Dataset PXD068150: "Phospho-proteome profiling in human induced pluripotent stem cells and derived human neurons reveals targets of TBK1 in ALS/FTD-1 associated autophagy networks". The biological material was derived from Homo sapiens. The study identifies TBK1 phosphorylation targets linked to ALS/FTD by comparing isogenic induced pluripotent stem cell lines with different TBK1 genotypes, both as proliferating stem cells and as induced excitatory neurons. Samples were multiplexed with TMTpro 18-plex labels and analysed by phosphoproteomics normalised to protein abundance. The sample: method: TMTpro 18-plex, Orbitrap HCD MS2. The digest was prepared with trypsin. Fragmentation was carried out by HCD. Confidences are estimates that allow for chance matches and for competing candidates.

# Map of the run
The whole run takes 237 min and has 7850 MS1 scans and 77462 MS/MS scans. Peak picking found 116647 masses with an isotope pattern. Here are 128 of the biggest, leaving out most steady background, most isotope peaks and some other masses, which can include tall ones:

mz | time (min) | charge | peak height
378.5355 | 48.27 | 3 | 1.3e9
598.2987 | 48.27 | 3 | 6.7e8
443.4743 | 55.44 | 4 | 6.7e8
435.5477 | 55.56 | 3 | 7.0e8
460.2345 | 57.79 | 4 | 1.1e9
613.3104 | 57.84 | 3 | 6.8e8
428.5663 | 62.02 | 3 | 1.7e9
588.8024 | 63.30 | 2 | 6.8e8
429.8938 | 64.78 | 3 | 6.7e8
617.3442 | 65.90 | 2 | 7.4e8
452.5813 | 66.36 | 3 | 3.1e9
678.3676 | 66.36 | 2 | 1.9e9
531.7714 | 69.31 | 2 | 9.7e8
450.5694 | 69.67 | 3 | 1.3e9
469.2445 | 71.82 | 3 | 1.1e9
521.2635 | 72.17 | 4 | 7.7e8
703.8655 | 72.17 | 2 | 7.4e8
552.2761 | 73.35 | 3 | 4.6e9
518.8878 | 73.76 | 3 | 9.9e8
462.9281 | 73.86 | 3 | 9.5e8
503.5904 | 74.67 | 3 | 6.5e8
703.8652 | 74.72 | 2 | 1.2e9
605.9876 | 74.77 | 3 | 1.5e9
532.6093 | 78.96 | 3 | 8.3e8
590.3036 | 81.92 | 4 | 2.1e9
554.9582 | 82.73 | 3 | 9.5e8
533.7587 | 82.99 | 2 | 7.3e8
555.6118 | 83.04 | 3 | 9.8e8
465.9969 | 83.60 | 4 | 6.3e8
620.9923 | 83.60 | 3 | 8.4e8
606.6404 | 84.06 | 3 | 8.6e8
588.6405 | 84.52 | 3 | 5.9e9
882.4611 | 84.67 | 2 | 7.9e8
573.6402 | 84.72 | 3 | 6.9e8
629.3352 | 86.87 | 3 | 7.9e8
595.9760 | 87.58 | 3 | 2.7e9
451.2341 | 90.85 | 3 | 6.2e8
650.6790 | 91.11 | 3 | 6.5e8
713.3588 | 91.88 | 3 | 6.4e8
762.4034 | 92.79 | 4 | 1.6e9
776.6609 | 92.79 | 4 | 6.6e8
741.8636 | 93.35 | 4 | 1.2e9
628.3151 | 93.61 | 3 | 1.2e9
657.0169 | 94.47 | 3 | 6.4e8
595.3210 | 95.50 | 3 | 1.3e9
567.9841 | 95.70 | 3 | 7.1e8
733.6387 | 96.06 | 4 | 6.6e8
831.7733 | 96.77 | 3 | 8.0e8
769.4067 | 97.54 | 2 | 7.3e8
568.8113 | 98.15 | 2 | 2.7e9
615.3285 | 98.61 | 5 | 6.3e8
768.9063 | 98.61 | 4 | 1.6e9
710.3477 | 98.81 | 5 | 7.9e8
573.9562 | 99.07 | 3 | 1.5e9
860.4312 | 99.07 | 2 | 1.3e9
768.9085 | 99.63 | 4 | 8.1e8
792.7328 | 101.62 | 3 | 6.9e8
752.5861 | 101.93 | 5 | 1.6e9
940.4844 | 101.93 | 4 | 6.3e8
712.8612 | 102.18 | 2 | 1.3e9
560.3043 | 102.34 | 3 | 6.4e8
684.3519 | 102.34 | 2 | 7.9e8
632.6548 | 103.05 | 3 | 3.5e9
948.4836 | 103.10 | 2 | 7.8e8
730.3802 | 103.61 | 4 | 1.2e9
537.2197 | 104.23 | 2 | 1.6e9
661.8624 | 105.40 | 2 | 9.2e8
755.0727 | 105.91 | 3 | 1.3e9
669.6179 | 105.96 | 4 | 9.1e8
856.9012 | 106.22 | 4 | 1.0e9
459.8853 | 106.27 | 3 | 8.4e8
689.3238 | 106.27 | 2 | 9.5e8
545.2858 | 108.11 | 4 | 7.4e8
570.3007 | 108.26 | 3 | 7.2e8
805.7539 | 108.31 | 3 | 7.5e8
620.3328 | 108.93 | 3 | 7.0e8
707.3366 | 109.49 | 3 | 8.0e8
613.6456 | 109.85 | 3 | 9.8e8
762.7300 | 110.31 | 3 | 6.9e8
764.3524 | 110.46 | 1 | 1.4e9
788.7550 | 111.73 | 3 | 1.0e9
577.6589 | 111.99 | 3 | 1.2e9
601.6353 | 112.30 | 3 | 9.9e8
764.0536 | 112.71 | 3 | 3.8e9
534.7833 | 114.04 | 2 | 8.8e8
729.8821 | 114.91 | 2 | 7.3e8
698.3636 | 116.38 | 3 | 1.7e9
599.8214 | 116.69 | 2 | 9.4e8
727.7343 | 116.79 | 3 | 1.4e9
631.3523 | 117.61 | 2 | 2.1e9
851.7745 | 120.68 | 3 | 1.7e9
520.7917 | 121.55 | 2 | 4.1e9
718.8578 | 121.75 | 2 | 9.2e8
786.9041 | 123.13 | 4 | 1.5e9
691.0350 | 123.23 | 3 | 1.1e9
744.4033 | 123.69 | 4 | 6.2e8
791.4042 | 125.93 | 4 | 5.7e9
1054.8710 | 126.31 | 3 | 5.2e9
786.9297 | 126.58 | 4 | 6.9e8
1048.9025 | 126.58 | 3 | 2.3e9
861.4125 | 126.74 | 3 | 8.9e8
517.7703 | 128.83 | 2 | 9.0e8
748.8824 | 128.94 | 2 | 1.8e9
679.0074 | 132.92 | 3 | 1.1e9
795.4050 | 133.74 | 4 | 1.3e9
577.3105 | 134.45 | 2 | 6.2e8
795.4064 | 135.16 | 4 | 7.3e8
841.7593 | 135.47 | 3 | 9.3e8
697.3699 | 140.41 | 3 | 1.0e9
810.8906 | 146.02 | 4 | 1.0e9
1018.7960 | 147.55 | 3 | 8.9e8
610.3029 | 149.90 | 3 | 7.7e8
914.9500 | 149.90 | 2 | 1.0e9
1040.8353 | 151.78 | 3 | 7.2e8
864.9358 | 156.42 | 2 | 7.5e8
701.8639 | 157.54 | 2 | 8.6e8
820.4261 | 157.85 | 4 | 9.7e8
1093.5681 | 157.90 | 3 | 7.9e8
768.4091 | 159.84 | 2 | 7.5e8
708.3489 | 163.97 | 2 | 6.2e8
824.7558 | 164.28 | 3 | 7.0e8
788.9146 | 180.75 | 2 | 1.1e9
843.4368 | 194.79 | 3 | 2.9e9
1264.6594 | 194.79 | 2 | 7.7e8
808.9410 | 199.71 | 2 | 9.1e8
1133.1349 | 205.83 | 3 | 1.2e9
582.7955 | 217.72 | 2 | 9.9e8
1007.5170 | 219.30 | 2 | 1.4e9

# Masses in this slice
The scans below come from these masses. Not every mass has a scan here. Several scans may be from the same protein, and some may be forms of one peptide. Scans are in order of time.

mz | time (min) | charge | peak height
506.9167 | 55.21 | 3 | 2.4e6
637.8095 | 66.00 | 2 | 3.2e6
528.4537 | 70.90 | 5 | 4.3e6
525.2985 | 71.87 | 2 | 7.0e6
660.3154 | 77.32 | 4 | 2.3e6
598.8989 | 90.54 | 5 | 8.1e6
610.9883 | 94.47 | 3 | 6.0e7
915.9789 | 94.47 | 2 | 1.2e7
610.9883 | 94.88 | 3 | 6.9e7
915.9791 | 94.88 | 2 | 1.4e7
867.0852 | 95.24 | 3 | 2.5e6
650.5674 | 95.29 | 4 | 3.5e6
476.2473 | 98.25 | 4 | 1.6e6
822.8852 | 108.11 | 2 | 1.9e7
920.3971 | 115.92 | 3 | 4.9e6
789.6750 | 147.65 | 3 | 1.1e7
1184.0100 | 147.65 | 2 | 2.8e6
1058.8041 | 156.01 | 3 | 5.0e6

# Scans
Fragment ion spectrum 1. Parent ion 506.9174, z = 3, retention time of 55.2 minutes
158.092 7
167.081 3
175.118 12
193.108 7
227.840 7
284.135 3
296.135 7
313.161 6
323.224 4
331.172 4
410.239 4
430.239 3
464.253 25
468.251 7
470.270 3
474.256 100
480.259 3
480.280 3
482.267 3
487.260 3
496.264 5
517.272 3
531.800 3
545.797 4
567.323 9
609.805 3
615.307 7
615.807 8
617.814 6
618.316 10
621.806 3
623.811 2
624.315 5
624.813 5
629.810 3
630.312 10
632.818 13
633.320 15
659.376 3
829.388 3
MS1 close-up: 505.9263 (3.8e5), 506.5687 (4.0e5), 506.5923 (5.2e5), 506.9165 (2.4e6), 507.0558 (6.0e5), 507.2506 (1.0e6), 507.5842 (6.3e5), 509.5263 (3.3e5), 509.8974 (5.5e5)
Peak annotations:
175.118  y(1)
496.264  b(6)++
545.797  b(7)++
158.092  y(1)-NH3
331.172  y(3)-H3PO4
430.239  y(4)-H3PO4
517.272  y(5)-H3PO4
659.376  b(3)-NH3
487.260  b(6)-H2O++
474.256  p-H3PO4+++
Hits:
1) [TMTpro]-TRNNNSVSS[Phospho]R (weak, 55%)
2) [TMTpro]-TRNNNSVS[Phospho]SR (very weak, 15%)
Positional isomers that this scan does not fully resolve.
From: DNA (cytosine-5)-methyltransferase 3B (DNMT3B, Q9UBC3), if the peptide is right

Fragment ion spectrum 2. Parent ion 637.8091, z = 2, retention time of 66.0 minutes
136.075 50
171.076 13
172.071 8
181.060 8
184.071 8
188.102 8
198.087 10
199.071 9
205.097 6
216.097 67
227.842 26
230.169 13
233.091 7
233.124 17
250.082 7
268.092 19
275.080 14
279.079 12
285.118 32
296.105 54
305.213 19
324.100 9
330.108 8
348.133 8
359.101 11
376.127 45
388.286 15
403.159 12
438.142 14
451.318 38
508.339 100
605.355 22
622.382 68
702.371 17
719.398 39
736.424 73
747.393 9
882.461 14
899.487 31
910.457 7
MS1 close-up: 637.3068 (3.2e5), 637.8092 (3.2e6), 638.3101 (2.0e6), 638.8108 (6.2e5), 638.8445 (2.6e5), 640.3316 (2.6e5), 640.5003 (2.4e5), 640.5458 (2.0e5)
Peak annotations:
451.318  y(1)
508.339  y(2)
622.382  y(3)
736.424  y(4)
899.487  y(5)
216.097  b(2)
376.127  b(3)
605.355  y(3)-NH3
719.398  y(4)-NH3
882.461  y(5)-NH3
198.087  b(2)-H2O
199.071  b(2)-NH3
359.101  b(3)-NH3
188.102  a(2)
348.133  a(3)
172.071  int NG
275.080  int NC[Carbamidomethyl]
296.105  int C[Carbamidomethyl]Y-CO
324.100  int C[Carbamidomethyl]Y
438.142  int NC[Carbamidomethyl]Y
136.075  imm. Y
305.213  cleaved tag
Hits:
1) TNC[Carbamidomethyl]YNNGK[TMTpro] (very strong, 99%)
From: DNA (cytosine-5)-methyltransferase 3B (DNMT3B, Q9UBC3)

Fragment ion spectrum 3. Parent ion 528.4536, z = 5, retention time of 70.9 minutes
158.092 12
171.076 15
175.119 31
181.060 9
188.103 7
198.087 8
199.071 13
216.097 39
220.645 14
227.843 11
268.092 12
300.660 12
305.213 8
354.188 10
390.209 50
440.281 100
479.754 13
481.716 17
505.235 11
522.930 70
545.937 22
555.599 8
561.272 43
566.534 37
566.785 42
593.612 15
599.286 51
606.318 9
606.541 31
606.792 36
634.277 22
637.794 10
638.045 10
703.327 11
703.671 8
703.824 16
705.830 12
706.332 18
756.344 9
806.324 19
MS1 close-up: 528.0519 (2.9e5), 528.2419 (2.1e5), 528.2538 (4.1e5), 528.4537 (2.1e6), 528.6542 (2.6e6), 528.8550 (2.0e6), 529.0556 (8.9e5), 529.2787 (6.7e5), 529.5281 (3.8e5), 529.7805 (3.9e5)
Peak annotations:
175.119  y(1)
390.209  y(3)
505.235  y(4)
634.277  y(5)
806.324  y(7)
481.716  y(8)++
522.930  y(11)+++
561.272  y(12)+++
599.286  y(13)+++
158.092  y(1)-NH3
305.213  cleaved tag
Hits:
1) [TMTpro]-TNC[Carbamidomethyl]YNN[Deamidated]GK[TMTpro]DRGDEDQSR (weak, 60%)
2) [TMTpro]-TNC[Carbamidomethyl]YN[Deamidated]NGK[TMTpro]DRGDEDQSR (very weak, 15%)
3) [TMTpro]-TN[Deamidated]C[Carbamidomethyl]YNNGK[TMTpro]DRGDEDQSR (very weak, 10%)
From: DNA (cytosine-5)-methyltransferase 3B (DNMT3B, Q9UBC3)

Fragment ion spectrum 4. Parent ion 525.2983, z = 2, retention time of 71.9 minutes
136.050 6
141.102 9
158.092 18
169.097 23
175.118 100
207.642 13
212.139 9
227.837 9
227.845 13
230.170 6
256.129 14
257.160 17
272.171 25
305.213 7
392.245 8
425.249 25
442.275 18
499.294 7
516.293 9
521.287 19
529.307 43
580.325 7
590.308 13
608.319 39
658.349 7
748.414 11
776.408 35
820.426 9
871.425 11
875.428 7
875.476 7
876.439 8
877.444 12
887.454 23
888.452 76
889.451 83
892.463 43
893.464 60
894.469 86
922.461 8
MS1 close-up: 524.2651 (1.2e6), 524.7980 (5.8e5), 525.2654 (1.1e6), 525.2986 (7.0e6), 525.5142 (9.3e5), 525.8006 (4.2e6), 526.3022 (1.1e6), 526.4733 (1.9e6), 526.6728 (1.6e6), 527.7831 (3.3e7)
Peak annotations:
175.118  y(1)
442.275  y(4)
529.307  y(5)
658.349  y(6)
392.245  b(1)
521.287  b(2)
608.319  b(3)
776.408  b(5)
875.476  b(6)
158.092  y(1)-NH3
257.160  y(2)-NH3
425.249  y(4)-NH3
590.308  b(3)-H2O
580.325  a(3)
748.414  a(5)
516.293  p-H2O++
256.129  int SPA
305.213  cleaved tag
Hits:
1) [TMTpro]-SESPAVR (strong, 85%)
From: DNA (cytosine-5)-methyltransferase 3B (DNMT3B, Q9UBC3)

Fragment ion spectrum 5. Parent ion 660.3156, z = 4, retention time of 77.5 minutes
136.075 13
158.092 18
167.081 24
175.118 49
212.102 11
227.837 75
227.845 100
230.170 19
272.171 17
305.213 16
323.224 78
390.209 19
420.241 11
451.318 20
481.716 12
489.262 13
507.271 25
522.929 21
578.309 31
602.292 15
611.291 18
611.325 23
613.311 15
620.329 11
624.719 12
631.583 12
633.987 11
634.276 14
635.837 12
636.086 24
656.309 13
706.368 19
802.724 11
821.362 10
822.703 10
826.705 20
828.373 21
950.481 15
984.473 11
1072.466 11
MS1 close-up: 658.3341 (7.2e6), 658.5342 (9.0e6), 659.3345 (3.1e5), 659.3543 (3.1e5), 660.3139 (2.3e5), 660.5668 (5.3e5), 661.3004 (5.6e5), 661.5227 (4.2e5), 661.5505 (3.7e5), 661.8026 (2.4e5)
Peak annotations:
175.118  y(1)
390.209  y(3)
634.276  y(5)
481.716  y(8)++
522.929  y(11)+++
1072.466  b(6)
158.092  y(1)-NH3
136.075  imm. Y
305.213  cleaved tag
Hits:
1) [TMTpro]-TNC[Carbamidomethyl]YNN[Deamidated]GK[TMTpro]DRGDEDQSR (weak, 50%)
2) [TMTpro]-TNC[Carbamidomethyl]YN[Deamidated]NGK[TMTpro]DRGDEDQSR (very weak, 10%)
3) [TMTpro]-TN[Deamidated]C[Carbamidomethyl]YNNGK[TMTpro]DRGDEDQSR (very weak, 5%)
From: DNA (cytosine-5)-methyltransferase 3B (DNMT3B, Q9UBC3), if the peptide is right

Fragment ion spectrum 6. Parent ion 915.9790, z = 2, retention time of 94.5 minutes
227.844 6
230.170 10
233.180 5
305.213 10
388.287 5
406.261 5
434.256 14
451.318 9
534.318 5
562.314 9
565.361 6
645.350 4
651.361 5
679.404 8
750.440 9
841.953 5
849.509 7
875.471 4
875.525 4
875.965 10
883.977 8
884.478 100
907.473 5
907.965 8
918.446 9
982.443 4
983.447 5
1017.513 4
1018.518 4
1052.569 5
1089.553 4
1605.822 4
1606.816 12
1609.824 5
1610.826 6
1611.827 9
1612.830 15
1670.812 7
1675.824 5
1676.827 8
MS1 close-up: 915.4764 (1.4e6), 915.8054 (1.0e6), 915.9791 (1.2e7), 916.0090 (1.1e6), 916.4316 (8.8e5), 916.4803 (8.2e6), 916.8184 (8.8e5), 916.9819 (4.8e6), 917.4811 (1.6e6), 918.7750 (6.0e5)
Peak annotations:
451.318  y(1)
565.361  y(2)
679.404  y(3)
750.440  y(4)
849.509  y(5)
434.256  b(1)
562.314  b(2)
982.443  b(6)
645.350  b(3)-CH4SO
918.446  b(6)-CH4SO
1017.513  b(7)-CH4SO
406.261  a(1)
534.318  a(2)
883.977  p-CH4SO++
305.213  cleaved tag
983.447  b(6) isotope
1018.518  b(7)-CH4SO isotope
Hits:
1) [TMTpro]-EQM[Oxidation]ASDVANNK[TMTpro] (very strong, 99%)
From: DNA (cytosine-5)-methyltransferase 3B (DNMT3B, Q9UBC3)

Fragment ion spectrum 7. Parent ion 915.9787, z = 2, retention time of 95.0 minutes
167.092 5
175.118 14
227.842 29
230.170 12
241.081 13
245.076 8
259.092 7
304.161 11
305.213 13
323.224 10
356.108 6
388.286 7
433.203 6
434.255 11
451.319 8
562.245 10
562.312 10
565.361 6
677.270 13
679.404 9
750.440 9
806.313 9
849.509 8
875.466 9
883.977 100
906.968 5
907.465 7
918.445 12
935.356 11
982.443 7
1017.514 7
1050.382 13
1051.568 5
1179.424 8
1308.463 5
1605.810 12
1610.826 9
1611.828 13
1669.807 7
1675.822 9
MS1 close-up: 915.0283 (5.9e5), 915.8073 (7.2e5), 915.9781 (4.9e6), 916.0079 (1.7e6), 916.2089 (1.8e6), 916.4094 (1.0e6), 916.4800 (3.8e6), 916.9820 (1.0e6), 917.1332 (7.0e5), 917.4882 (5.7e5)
Same precursor as scan 6. The peaks in common include that scan's b(1), b(2), b(6), y(1), y(2), y(3), y(4) and y(5).
Peak annotations:
451.319  y(1)
565.361  y(2)
679.404  y(3)
750.440  y(4)
849.509  y(5)
1051.568  y(7)
434.255  b(1)
562.312  b(2)
982.443  b(6)
918.445  b(6)-CH4SO
1017.514  b(7)-CH4SO
883.977  p-CH4SO++
906.968  p-H2O++
907.465  p-NH3++
305.213  cleaved tag
Hits:
1) [TMTpro]-EQM[Oxidation]ASDVANNK[TMTpro] (very strong, 99%)
From: DNA (cytosine-5)-methyltransferase 3B (DNMT3B, Q9UBC3)

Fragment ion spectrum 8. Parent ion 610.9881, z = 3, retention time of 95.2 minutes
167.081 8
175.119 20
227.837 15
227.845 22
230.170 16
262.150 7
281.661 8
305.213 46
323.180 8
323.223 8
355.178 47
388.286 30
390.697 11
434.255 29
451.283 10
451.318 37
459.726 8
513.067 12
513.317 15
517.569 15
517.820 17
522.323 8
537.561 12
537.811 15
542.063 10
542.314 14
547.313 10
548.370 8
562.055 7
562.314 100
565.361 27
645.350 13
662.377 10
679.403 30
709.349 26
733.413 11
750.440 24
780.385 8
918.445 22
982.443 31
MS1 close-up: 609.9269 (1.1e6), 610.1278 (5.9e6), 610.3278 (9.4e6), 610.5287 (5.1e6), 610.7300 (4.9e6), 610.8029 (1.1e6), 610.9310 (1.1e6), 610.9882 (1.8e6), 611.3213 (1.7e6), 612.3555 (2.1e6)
Same neutral mass as scan 7, at another charge and at about the same time. Shared peaks include scan 7's b(1), b(2), b(6), y(1), y(2), y(3) and y(4).
Peak annotations:
451.318  y(1)
565.361  y(2)
679.403  y(3)
750.440  y(4)
434.255  b(1)
562.314  b(2)
709.349  b(3)
780.385  b(4)
982.443  b(6)
662.377  y(3)-NH3
733.413  y(4)-NH3
645.350  b(3)-CH4SO
918.445  b(6)-CH4SO
305.213  cleaved tag
Hits:
1) [TMTpro]-EQM[Oxidation]ASDVANNK[TMTpro] (very strong, 99%)
From: DNA (cytosine-5)-methyltransferase 3B (DNMT3B, Q9UBC3)

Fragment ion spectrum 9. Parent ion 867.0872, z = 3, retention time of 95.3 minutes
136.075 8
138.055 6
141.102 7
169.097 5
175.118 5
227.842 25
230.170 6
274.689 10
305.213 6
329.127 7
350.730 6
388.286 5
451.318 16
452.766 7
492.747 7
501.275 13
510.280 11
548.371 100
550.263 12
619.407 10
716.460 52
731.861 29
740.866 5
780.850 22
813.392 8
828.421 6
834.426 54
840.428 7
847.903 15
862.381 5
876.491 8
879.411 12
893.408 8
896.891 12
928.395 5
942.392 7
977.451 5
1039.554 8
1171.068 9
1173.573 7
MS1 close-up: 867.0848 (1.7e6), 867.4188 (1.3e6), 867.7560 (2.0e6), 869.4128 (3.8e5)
Peak annotations:
451.318  y(1)
548.371  y(2)
274.689  y(2)++
619.407  y(3)
716.460  y(4)
876.491  y(5)
1039.554  y(6)
492.747  b(5)++
550.263  b(6)++
780.850  b(11)++
862.381  b(12)++
942.392  b(13)++
350.730  b(3)-H3PO4++
501.275  b(6)-H3PO4++
731.861  b(11)-H3PO4++
813.392  b(12)-H3PO4++
893.408  b(13)-H3PO4++
977.451  b(15)-H3PO4++
834.426  p-H3PO4+++
141.102  int PA-CO
169.097  int PA
329.127  int C[Carbamidomethyl]PA
136.075  imm. Y
305.213  cleaved tag
Hits:
1) [TMTpro]-RRT[Phospho]ADDSATSDYC[Carbamidomethyl]PAPK[TMTpro] (strong, 85%)
2) [TMTpro]-RRTADDSATS[Phospho]DYC[Carbamidomethyl]PAPK[TMTpro] (very weak, 5%)
Positional isomers that this scan does not fully resolve.
From: DNA (cytosine-5)-methyltransferase 3B (DNMT3B, Q9UBC3)

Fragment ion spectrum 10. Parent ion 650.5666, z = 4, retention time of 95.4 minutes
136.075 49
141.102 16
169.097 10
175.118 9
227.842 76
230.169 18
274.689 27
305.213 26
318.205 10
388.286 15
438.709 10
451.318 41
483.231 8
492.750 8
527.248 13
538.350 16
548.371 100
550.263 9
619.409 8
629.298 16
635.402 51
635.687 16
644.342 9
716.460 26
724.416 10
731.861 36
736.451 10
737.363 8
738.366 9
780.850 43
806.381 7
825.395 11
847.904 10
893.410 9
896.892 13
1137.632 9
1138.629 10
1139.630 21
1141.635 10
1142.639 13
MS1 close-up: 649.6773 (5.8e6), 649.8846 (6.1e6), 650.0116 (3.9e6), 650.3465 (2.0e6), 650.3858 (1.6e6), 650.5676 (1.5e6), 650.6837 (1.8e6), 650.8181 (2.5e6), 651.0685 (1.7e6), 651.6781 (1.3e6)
Same neutral mass as scan 9, at another charge and at about the same time. Shared peaks include scan 9's b(5)++, b(6)++, b(11)++, y(1), y(2), y(2)++, y(3) and y(4).
Peak annotations:
451.318  y(1)
548.371  y(2)
274.689  y(2)++
619.409  y(3)
716.460  y(4)
492.750  b(5)++
550.263  b(6)++
629.298  b(8)++
780.850  b(11)++
731.861  b(11)-H3PO4++
893.410  b(13)-H3PO4++
141.102  int PA-CO
169.097  int PA
136.075  imm. Y
305.213  cleaved tag
Hits:
1) [TMTpro]-RRT[Phospho]ADDSATSDYC[Carbamidomethyl]PAPK[TMTpro] (strong, 95%)
2) [TMTpro]-RRTADDS[Phospho]ATSDYC[Carbamidomethyl]PAPK[TMTpro] (very weak, 5%)
Positional isomers that this scan does not fully resolve.
From: DNA (cytosine-5)-methyltransferase 3B (DNMT3B, Q9UBC3)

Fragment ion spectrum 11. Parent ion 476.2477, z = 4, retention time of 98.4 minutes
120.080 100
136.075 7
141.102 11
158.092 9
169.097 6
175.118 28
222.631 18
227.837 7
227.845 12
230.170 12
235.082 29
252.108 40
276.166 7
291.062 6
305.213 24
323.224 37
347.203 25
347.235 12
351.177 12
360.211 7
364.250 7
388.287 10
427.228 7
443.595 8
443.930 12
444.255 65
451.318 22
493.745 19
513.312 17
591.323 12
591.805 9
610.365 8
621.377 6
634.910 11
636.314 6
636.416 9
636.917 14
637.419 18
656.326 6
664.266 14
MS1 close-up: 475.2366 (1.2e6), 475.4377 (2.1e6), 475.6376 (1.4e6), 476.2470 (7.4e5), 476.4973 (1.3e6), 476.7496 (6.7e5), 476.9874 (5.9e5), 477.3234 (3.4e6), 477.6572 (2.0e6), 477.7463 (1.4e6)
Peak annotations:
175.118  y(1)
276.166  y(2)
347.203  y(3)
444.255  y(4)
222.631  y(4)++
591.323  y(5)
493.745  b(6)++
591.805  b(8)++
656.326  b(9)++
158.092  y(1)-NH3
427.228  y(4)-NH3
141.102  int PA-CO
169.097  int PA
120.080  imm. F
305.213  cleaved tag
Hits:
1) [TMTpro]-NHVDESPVEFPATR (very strong, 99%)
From: DNA (cytosine-5)-methyltransferase 3B (DNMT3B, Q9UBC3)

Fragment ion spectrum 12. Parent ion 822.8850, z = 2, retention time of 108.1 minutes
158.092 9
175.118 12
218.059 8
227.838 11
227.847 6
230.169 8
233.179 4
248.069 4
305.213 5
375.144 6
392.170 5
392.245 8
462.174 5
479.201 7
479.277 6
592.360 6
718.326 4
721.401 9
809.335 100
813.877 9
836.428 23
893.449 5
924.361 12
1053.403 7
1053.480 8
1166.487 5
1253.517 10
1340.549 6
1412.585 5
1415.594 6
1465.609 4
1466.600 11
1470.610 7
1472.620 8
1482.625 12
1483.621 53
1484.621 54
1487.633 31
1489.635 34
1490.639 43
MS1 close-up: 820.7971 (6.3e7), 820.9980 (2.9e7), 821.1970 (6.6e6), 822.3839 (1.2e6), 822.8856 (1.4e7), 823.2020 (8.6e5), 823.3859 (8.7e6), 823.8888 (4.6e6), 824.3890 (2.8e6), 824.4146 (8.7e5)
Peak annotations:
175.118  y(1)
392.170  y(3)
479.201  y(4)
809.335  y(7)
924.361  y(8)
1053.403  y(9)
1166.487  y(10)
1253.517  y(11)
392.245  b(1)
479.277  b(2)
592.360  b(3)
721.401  b(4)
836.428  b(5)
893.449  b(6)
1053.480  b(7)
158.092  y(1)-NH3
375.144  y(3)-NH3
462.174  y(4)-NH3
813.877  p-H2O++
218.059  int GC[Carbamidomethyl]
248.069  int SC[Carbamidomethyl]
305.213  cleaved tag
Hits:
1) [TMTpro]-SSLEDGC[Carbamidomethyl]LSC[Carbamidomethyl]GR (very strong, 99%)
From: DNA (cytosine-5)-methyltransferase 3B (DNMT3B, Q9UBC3)

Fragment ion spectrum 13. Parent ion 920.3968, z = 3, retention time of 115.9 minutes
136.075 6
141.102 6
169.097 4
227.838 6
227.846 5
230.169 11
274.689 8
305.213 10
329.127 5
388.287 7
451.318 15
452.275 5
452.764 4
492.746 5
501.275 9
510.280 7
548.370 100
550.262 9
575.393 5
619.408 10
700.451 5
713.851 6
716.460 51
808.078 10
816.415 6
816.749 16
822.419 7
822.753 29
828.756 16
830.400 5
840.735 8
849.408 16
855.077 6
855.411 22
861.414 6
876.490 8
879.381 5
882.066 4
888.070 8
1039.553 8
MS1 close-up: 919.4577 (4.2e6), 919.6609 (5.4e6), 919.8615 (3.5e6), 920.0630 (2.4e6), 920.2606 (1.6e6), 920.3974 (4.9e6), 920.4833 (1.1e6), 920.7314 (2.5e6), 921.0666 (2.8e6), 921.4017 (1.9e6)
Peak annotations:
451.318  y(1)
548.370  y(2)
274.689  y(2)++
619.408  y(3)
716.460  y(4)
876.490  y(5)
1039.553  y(6)
492.746  b(5)++
550.262  b(6)++
700.451  b(3)-H3PO4
501.275  b(6)-H3PO4++
141.102  int PA-CO
169.097  int PA
329.127  int C[Carbamidomethyl]PA
136.075  imm. Y
305.213  cleaved tag
Hits:
1) [TMTpro]-RRT[Phospho]ADDS[Phospho]ATS[Phospho]DYC[Carbamidomethyl]PAPK[TMTpro] (weak, 40%)
2) [TMTpro]-RRT[Phospho]ADDSAT[Phospho]S[Phospho]DYC[Carbamidomethyl]PAPK[TMTpro] (very weak, 15%)
3) [TMTpro]-RRT[Phospho]ADDS[Phospho]AT[Phospho]SDYC[Carbamidomethyl]PAPK[TMTpro] (very weak, 15%)
4) [TMTpro]-RRTADDS[Phospho]AT[Phospho]S[Phospho]DYC[Carbamidomethyl]PAPK[TMTpro] (very weak, 15%)
Positional isomers that this scan does not fully resolve.
From: DNA (cytosine-5)-methyltransferase 3B (DNMT3B, Q9UBC3)

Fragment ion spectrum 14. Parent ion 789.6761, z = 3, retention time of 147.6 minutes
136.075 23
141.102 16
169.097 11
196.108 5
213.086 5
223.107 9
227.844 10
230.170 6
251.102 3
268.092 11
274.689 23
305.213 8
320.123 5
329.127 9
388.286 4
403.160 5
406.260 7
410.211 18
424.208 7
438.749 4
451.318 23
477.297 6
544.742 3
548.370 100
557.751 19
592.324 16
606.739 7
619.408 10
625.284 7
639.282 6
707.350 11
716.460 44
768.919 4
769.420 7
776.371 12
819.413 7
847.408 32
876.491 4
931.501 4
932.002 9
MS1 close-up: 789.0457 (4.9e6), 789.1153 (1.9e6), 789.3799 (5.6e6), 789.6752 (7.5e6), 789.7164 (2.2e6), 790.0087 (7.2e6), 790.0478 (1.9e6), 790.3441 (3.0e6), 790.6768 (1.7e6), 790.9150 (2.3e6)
Against scan 10, this peptide measures about 232.23 Da lighter. The peaks in common include scan 10's y(1), y(2), y(2)++, y(3) and y(4).
Peak annotations:
451.318  y(1)
548.370  y(2)
274.689  y(2)++
619.408  y(3)
716.460  y(4)
876.491  y(5)
438.749  y(5)++
406.260  b(1)
477.297  b(2)
592.324  b(3)
707.350  b(4)
776.371  b(5)-H3PO4
847.408  b(6)-H3PO4
141.102  int PA-CO
169.097  int PA
329.127  int C[Carbamidomethyl]PA
136.075  imm. Y
305.213  cleaved tag
Hits:
1) [TMTpro]-TADDS[Phospho]ATS[Phospho]DYC[Carbamidomethyl]PAPK[TMTpro] (weak, 60%)
2) [TMTpro]-TADDS[Phospho]AT[Phospho]SDYC[Carbamidomethyl]PAPK[TMTpro] (very weak, 20%)
3) [TMTpro]-TADDS[Phospho]ATSDY[Phospho]C[Carbamidomethyl]PAPK[TMTpro] (very weak, 15%)
Positional isomers that this scan does not fully resolve.
From: DNA (cytosine-5)-methyltransferase 3B (DNMT3B, Q9UBC3)

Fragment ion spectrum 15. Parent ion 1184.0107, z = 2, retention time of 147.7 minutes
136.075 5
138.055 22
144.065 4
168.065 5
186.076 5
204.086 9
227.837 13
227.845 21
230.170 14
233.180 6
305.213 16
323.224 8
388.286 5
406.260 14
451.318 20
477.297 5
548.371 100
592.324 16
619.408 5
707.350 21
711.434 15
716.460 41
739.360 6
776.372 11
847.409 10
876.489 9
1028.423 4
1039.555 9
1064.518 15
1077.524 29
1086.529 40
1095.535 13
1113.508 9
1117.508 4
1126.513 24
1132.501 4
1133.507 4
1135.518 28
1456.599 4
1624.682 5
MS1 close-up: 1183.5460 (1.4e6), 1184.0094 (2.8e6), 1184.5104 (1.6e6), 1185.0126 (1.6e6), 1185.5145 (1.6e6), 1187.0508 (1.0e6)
Against scan 10, the neutral mass is about 232.23 Da lighter. Recurring here: that scan's y(1), y(2), y(3) and y(4).
Peak annotations:
451.318  y(1)
548.371  y(2)
619.408  y(3)
716.460  y(4)
876.489  y(5)
1039.555  y(6)
406.260  b(1)
477.297  b(2)
592.324  b(3)
707.350  b(4)
776.372  b(5)-H3PO4
847.409  b(6)-H3PO4
1028.423  b(7)-H3PO4
136.075  imm. Y
305.213  cleaved tag
Hits:
1) [TMTpro]-TADDS[Phospho]AT[Phospho]SDYC[Carbamidomethyl]PAPK[TMTpro] (weak, 50%)
2) [TMTpro]-TADDS[Phospho]ATS[Phospho]DYC[Carbamidomethyl]PAPK[TMTpro] (weak, 45%)
Positional isomers that this scan does not fully resolve.
From: DNA (cytosine-5)-methyltransferase 3B (DNMT3B, Q9UBC3)

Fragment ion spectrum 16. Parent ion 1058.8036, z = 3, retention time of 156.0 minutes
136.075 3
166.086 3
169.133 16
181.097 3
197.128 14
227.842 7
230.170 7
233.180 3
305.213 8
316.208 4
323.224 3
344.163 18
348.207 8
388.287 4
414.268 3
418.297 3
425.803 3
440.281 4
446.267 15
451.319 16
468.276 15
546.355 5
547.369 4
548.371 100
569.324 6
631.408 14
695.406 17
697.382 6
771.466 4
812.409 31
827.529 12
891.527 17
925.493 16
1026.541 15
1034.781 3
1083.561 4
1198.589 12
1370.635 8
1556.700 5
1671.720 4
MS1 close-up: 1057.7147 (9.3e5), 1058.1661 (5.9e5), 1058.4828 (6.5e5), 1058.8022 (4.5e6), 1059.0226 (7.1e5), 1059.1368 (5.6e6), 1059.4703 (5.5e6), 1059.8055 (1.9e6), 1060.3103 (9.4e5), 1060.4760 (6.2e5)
Peak annotations:
451.319  y(1)
548.371  y(2)
695.406  y(3)
348.207  y(3)++
891.527  y(5)
446.267  y(5)++
468.276  b(1)
569.324  b(2)
697.382  b(3)
812.409  b(4)
925.493  b(5)
1026.541  b(6)
1083.561  b(7)
1198.589  b(8)
1370.635  b(10)
1556.700  b(12)
1671.720  b(13)
631.408  y(3)-CH4SO
316.208  y(3)-CH4SO++
827.529  y(5)-CH4SO
414.268  y(5)-CH4SO++
440.281  a(1)
169.133  int PV-CO
197.128  int PV
344.163  int PVM[Oxidation]
136.075  imm. Y
305.213  cleaved tag
Hits:
1) [TMTpro]-YTQDLTGDGDGEDGDGSDT[Phospho]PVM[Oxidation]PK[TMTpro] (moderate, 65%)
2) [TMTpro]-YTQDLTGDGDGEDGDGS[Phospho]DTPVM[Oxidation]PK[TMTpro] (very weak, 35%)
Positional isomers that this scan does not fully resolve.
From: DNA (cytosine-5)-methyltransferase 3B (DNMT3B, Q9UBC3)

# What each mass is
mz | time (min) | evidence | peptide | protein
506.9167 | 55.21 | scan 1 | [TMTpro]-TRNNNSVSS[Phospho]R (uncertain) | DNMT3B, if the peptide is right
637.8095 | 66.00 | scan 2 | TNC[Carbamidomethyl]YNNGK[TMTpro] | DNMT3B
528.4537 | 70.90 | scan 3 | [TMTpro]-TNC[Carbamidomethyl]YNN[Deamidated]GK[TMTpro]DRGDEDQSR (uncertain) | DNMT3B
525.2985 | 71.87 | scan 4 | [TMTpro]-SESPAVR | DNMT3B
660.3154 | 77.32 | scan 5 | [TMTpro]-TNC[Carbamidomethyl]YNN[Deamidated]GK[TMTpro]DRGDEDQSR (uncertain) | DNMT3B, if the peptide is right
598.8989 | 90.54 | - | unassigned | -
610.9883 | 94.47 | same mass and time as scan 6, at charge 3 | [TMTpro]-EQM[Oxidation]ASDVANNK[TMTpro] | DNMT3B
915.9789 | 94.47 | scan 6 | [TMTpro]-EQM[Oxidation]ASDVANNK[TMTpro] | DNMT3B
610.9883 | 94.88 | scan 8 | [TMTpro]-EQM[Oxidation]ASDVANNK[TMTpro] | DNMT3B
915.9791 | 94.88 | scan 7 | [TMTpro]-EQM[Oxidation]ASDVANNK[TMTpro] | DNMT3B
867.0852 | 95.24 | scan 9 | [TMTpro]-RRT[Phospho]ADDSATSDYC[Carbamidomethyl]PAPK[TMTpro] (site uncertain) | DNMT3B
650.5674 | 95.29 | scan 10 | [TMTpro]-RRT[Phospho]ADDSATSDYC[Carbamidomethyl]PAPK[TMTpro] (site uncertain) | DNMT3B
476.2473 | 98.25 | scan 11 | [TMTpro]-NHVDESPVEFPATR | DNMT3B
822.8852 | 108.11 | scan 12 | [TMTpro]-SSLEDGC[Carbamidomethyl]LSC[Carbamidomethyl]GR | DNMT3B
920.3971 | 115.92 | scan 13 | [TMTpro]-RRT[Phospho]ADDS[Phospho]ATS[Phospho]DYC[Carbamidomethyl]PAPK[TMTpro] (site uncertain) | DNMT3B
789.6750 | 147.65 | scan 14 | [TMTpro]-TADDS[Phospho]ATS[Phospho]DYC[Carbamidomethyl]PAPK[TMTpro] (site uncertain) | DNMT3B
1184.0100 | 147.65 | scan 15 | [TMTpro]-TADDS[Phospho]AT[Phospho]SDYC[Carbamidomethyl]PAPK[TMTpro] (site uncertain) | DNMT3B
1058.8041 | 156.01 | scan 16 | [TMTpro]-YTQDLTGDGDGEDGDGSDT[Phospho]PVM[Oxidation]PK[TMTpro] (site uncertain) | DNMT3B

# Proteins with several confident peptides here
- Scans 2, 3, 4, 6, 7, 8, 9, 10, 11, 12, 13, 14, 15 and 16: 9 peptides of DNA (cytosine-5)-methyltransferase 3B (DNMT3B, Q9UBC3). These scans cover residues 66-89, 98-104, 131-144, 381-397 and 401-440 of its 853 residues. Scans 1 and 5 may belong here too.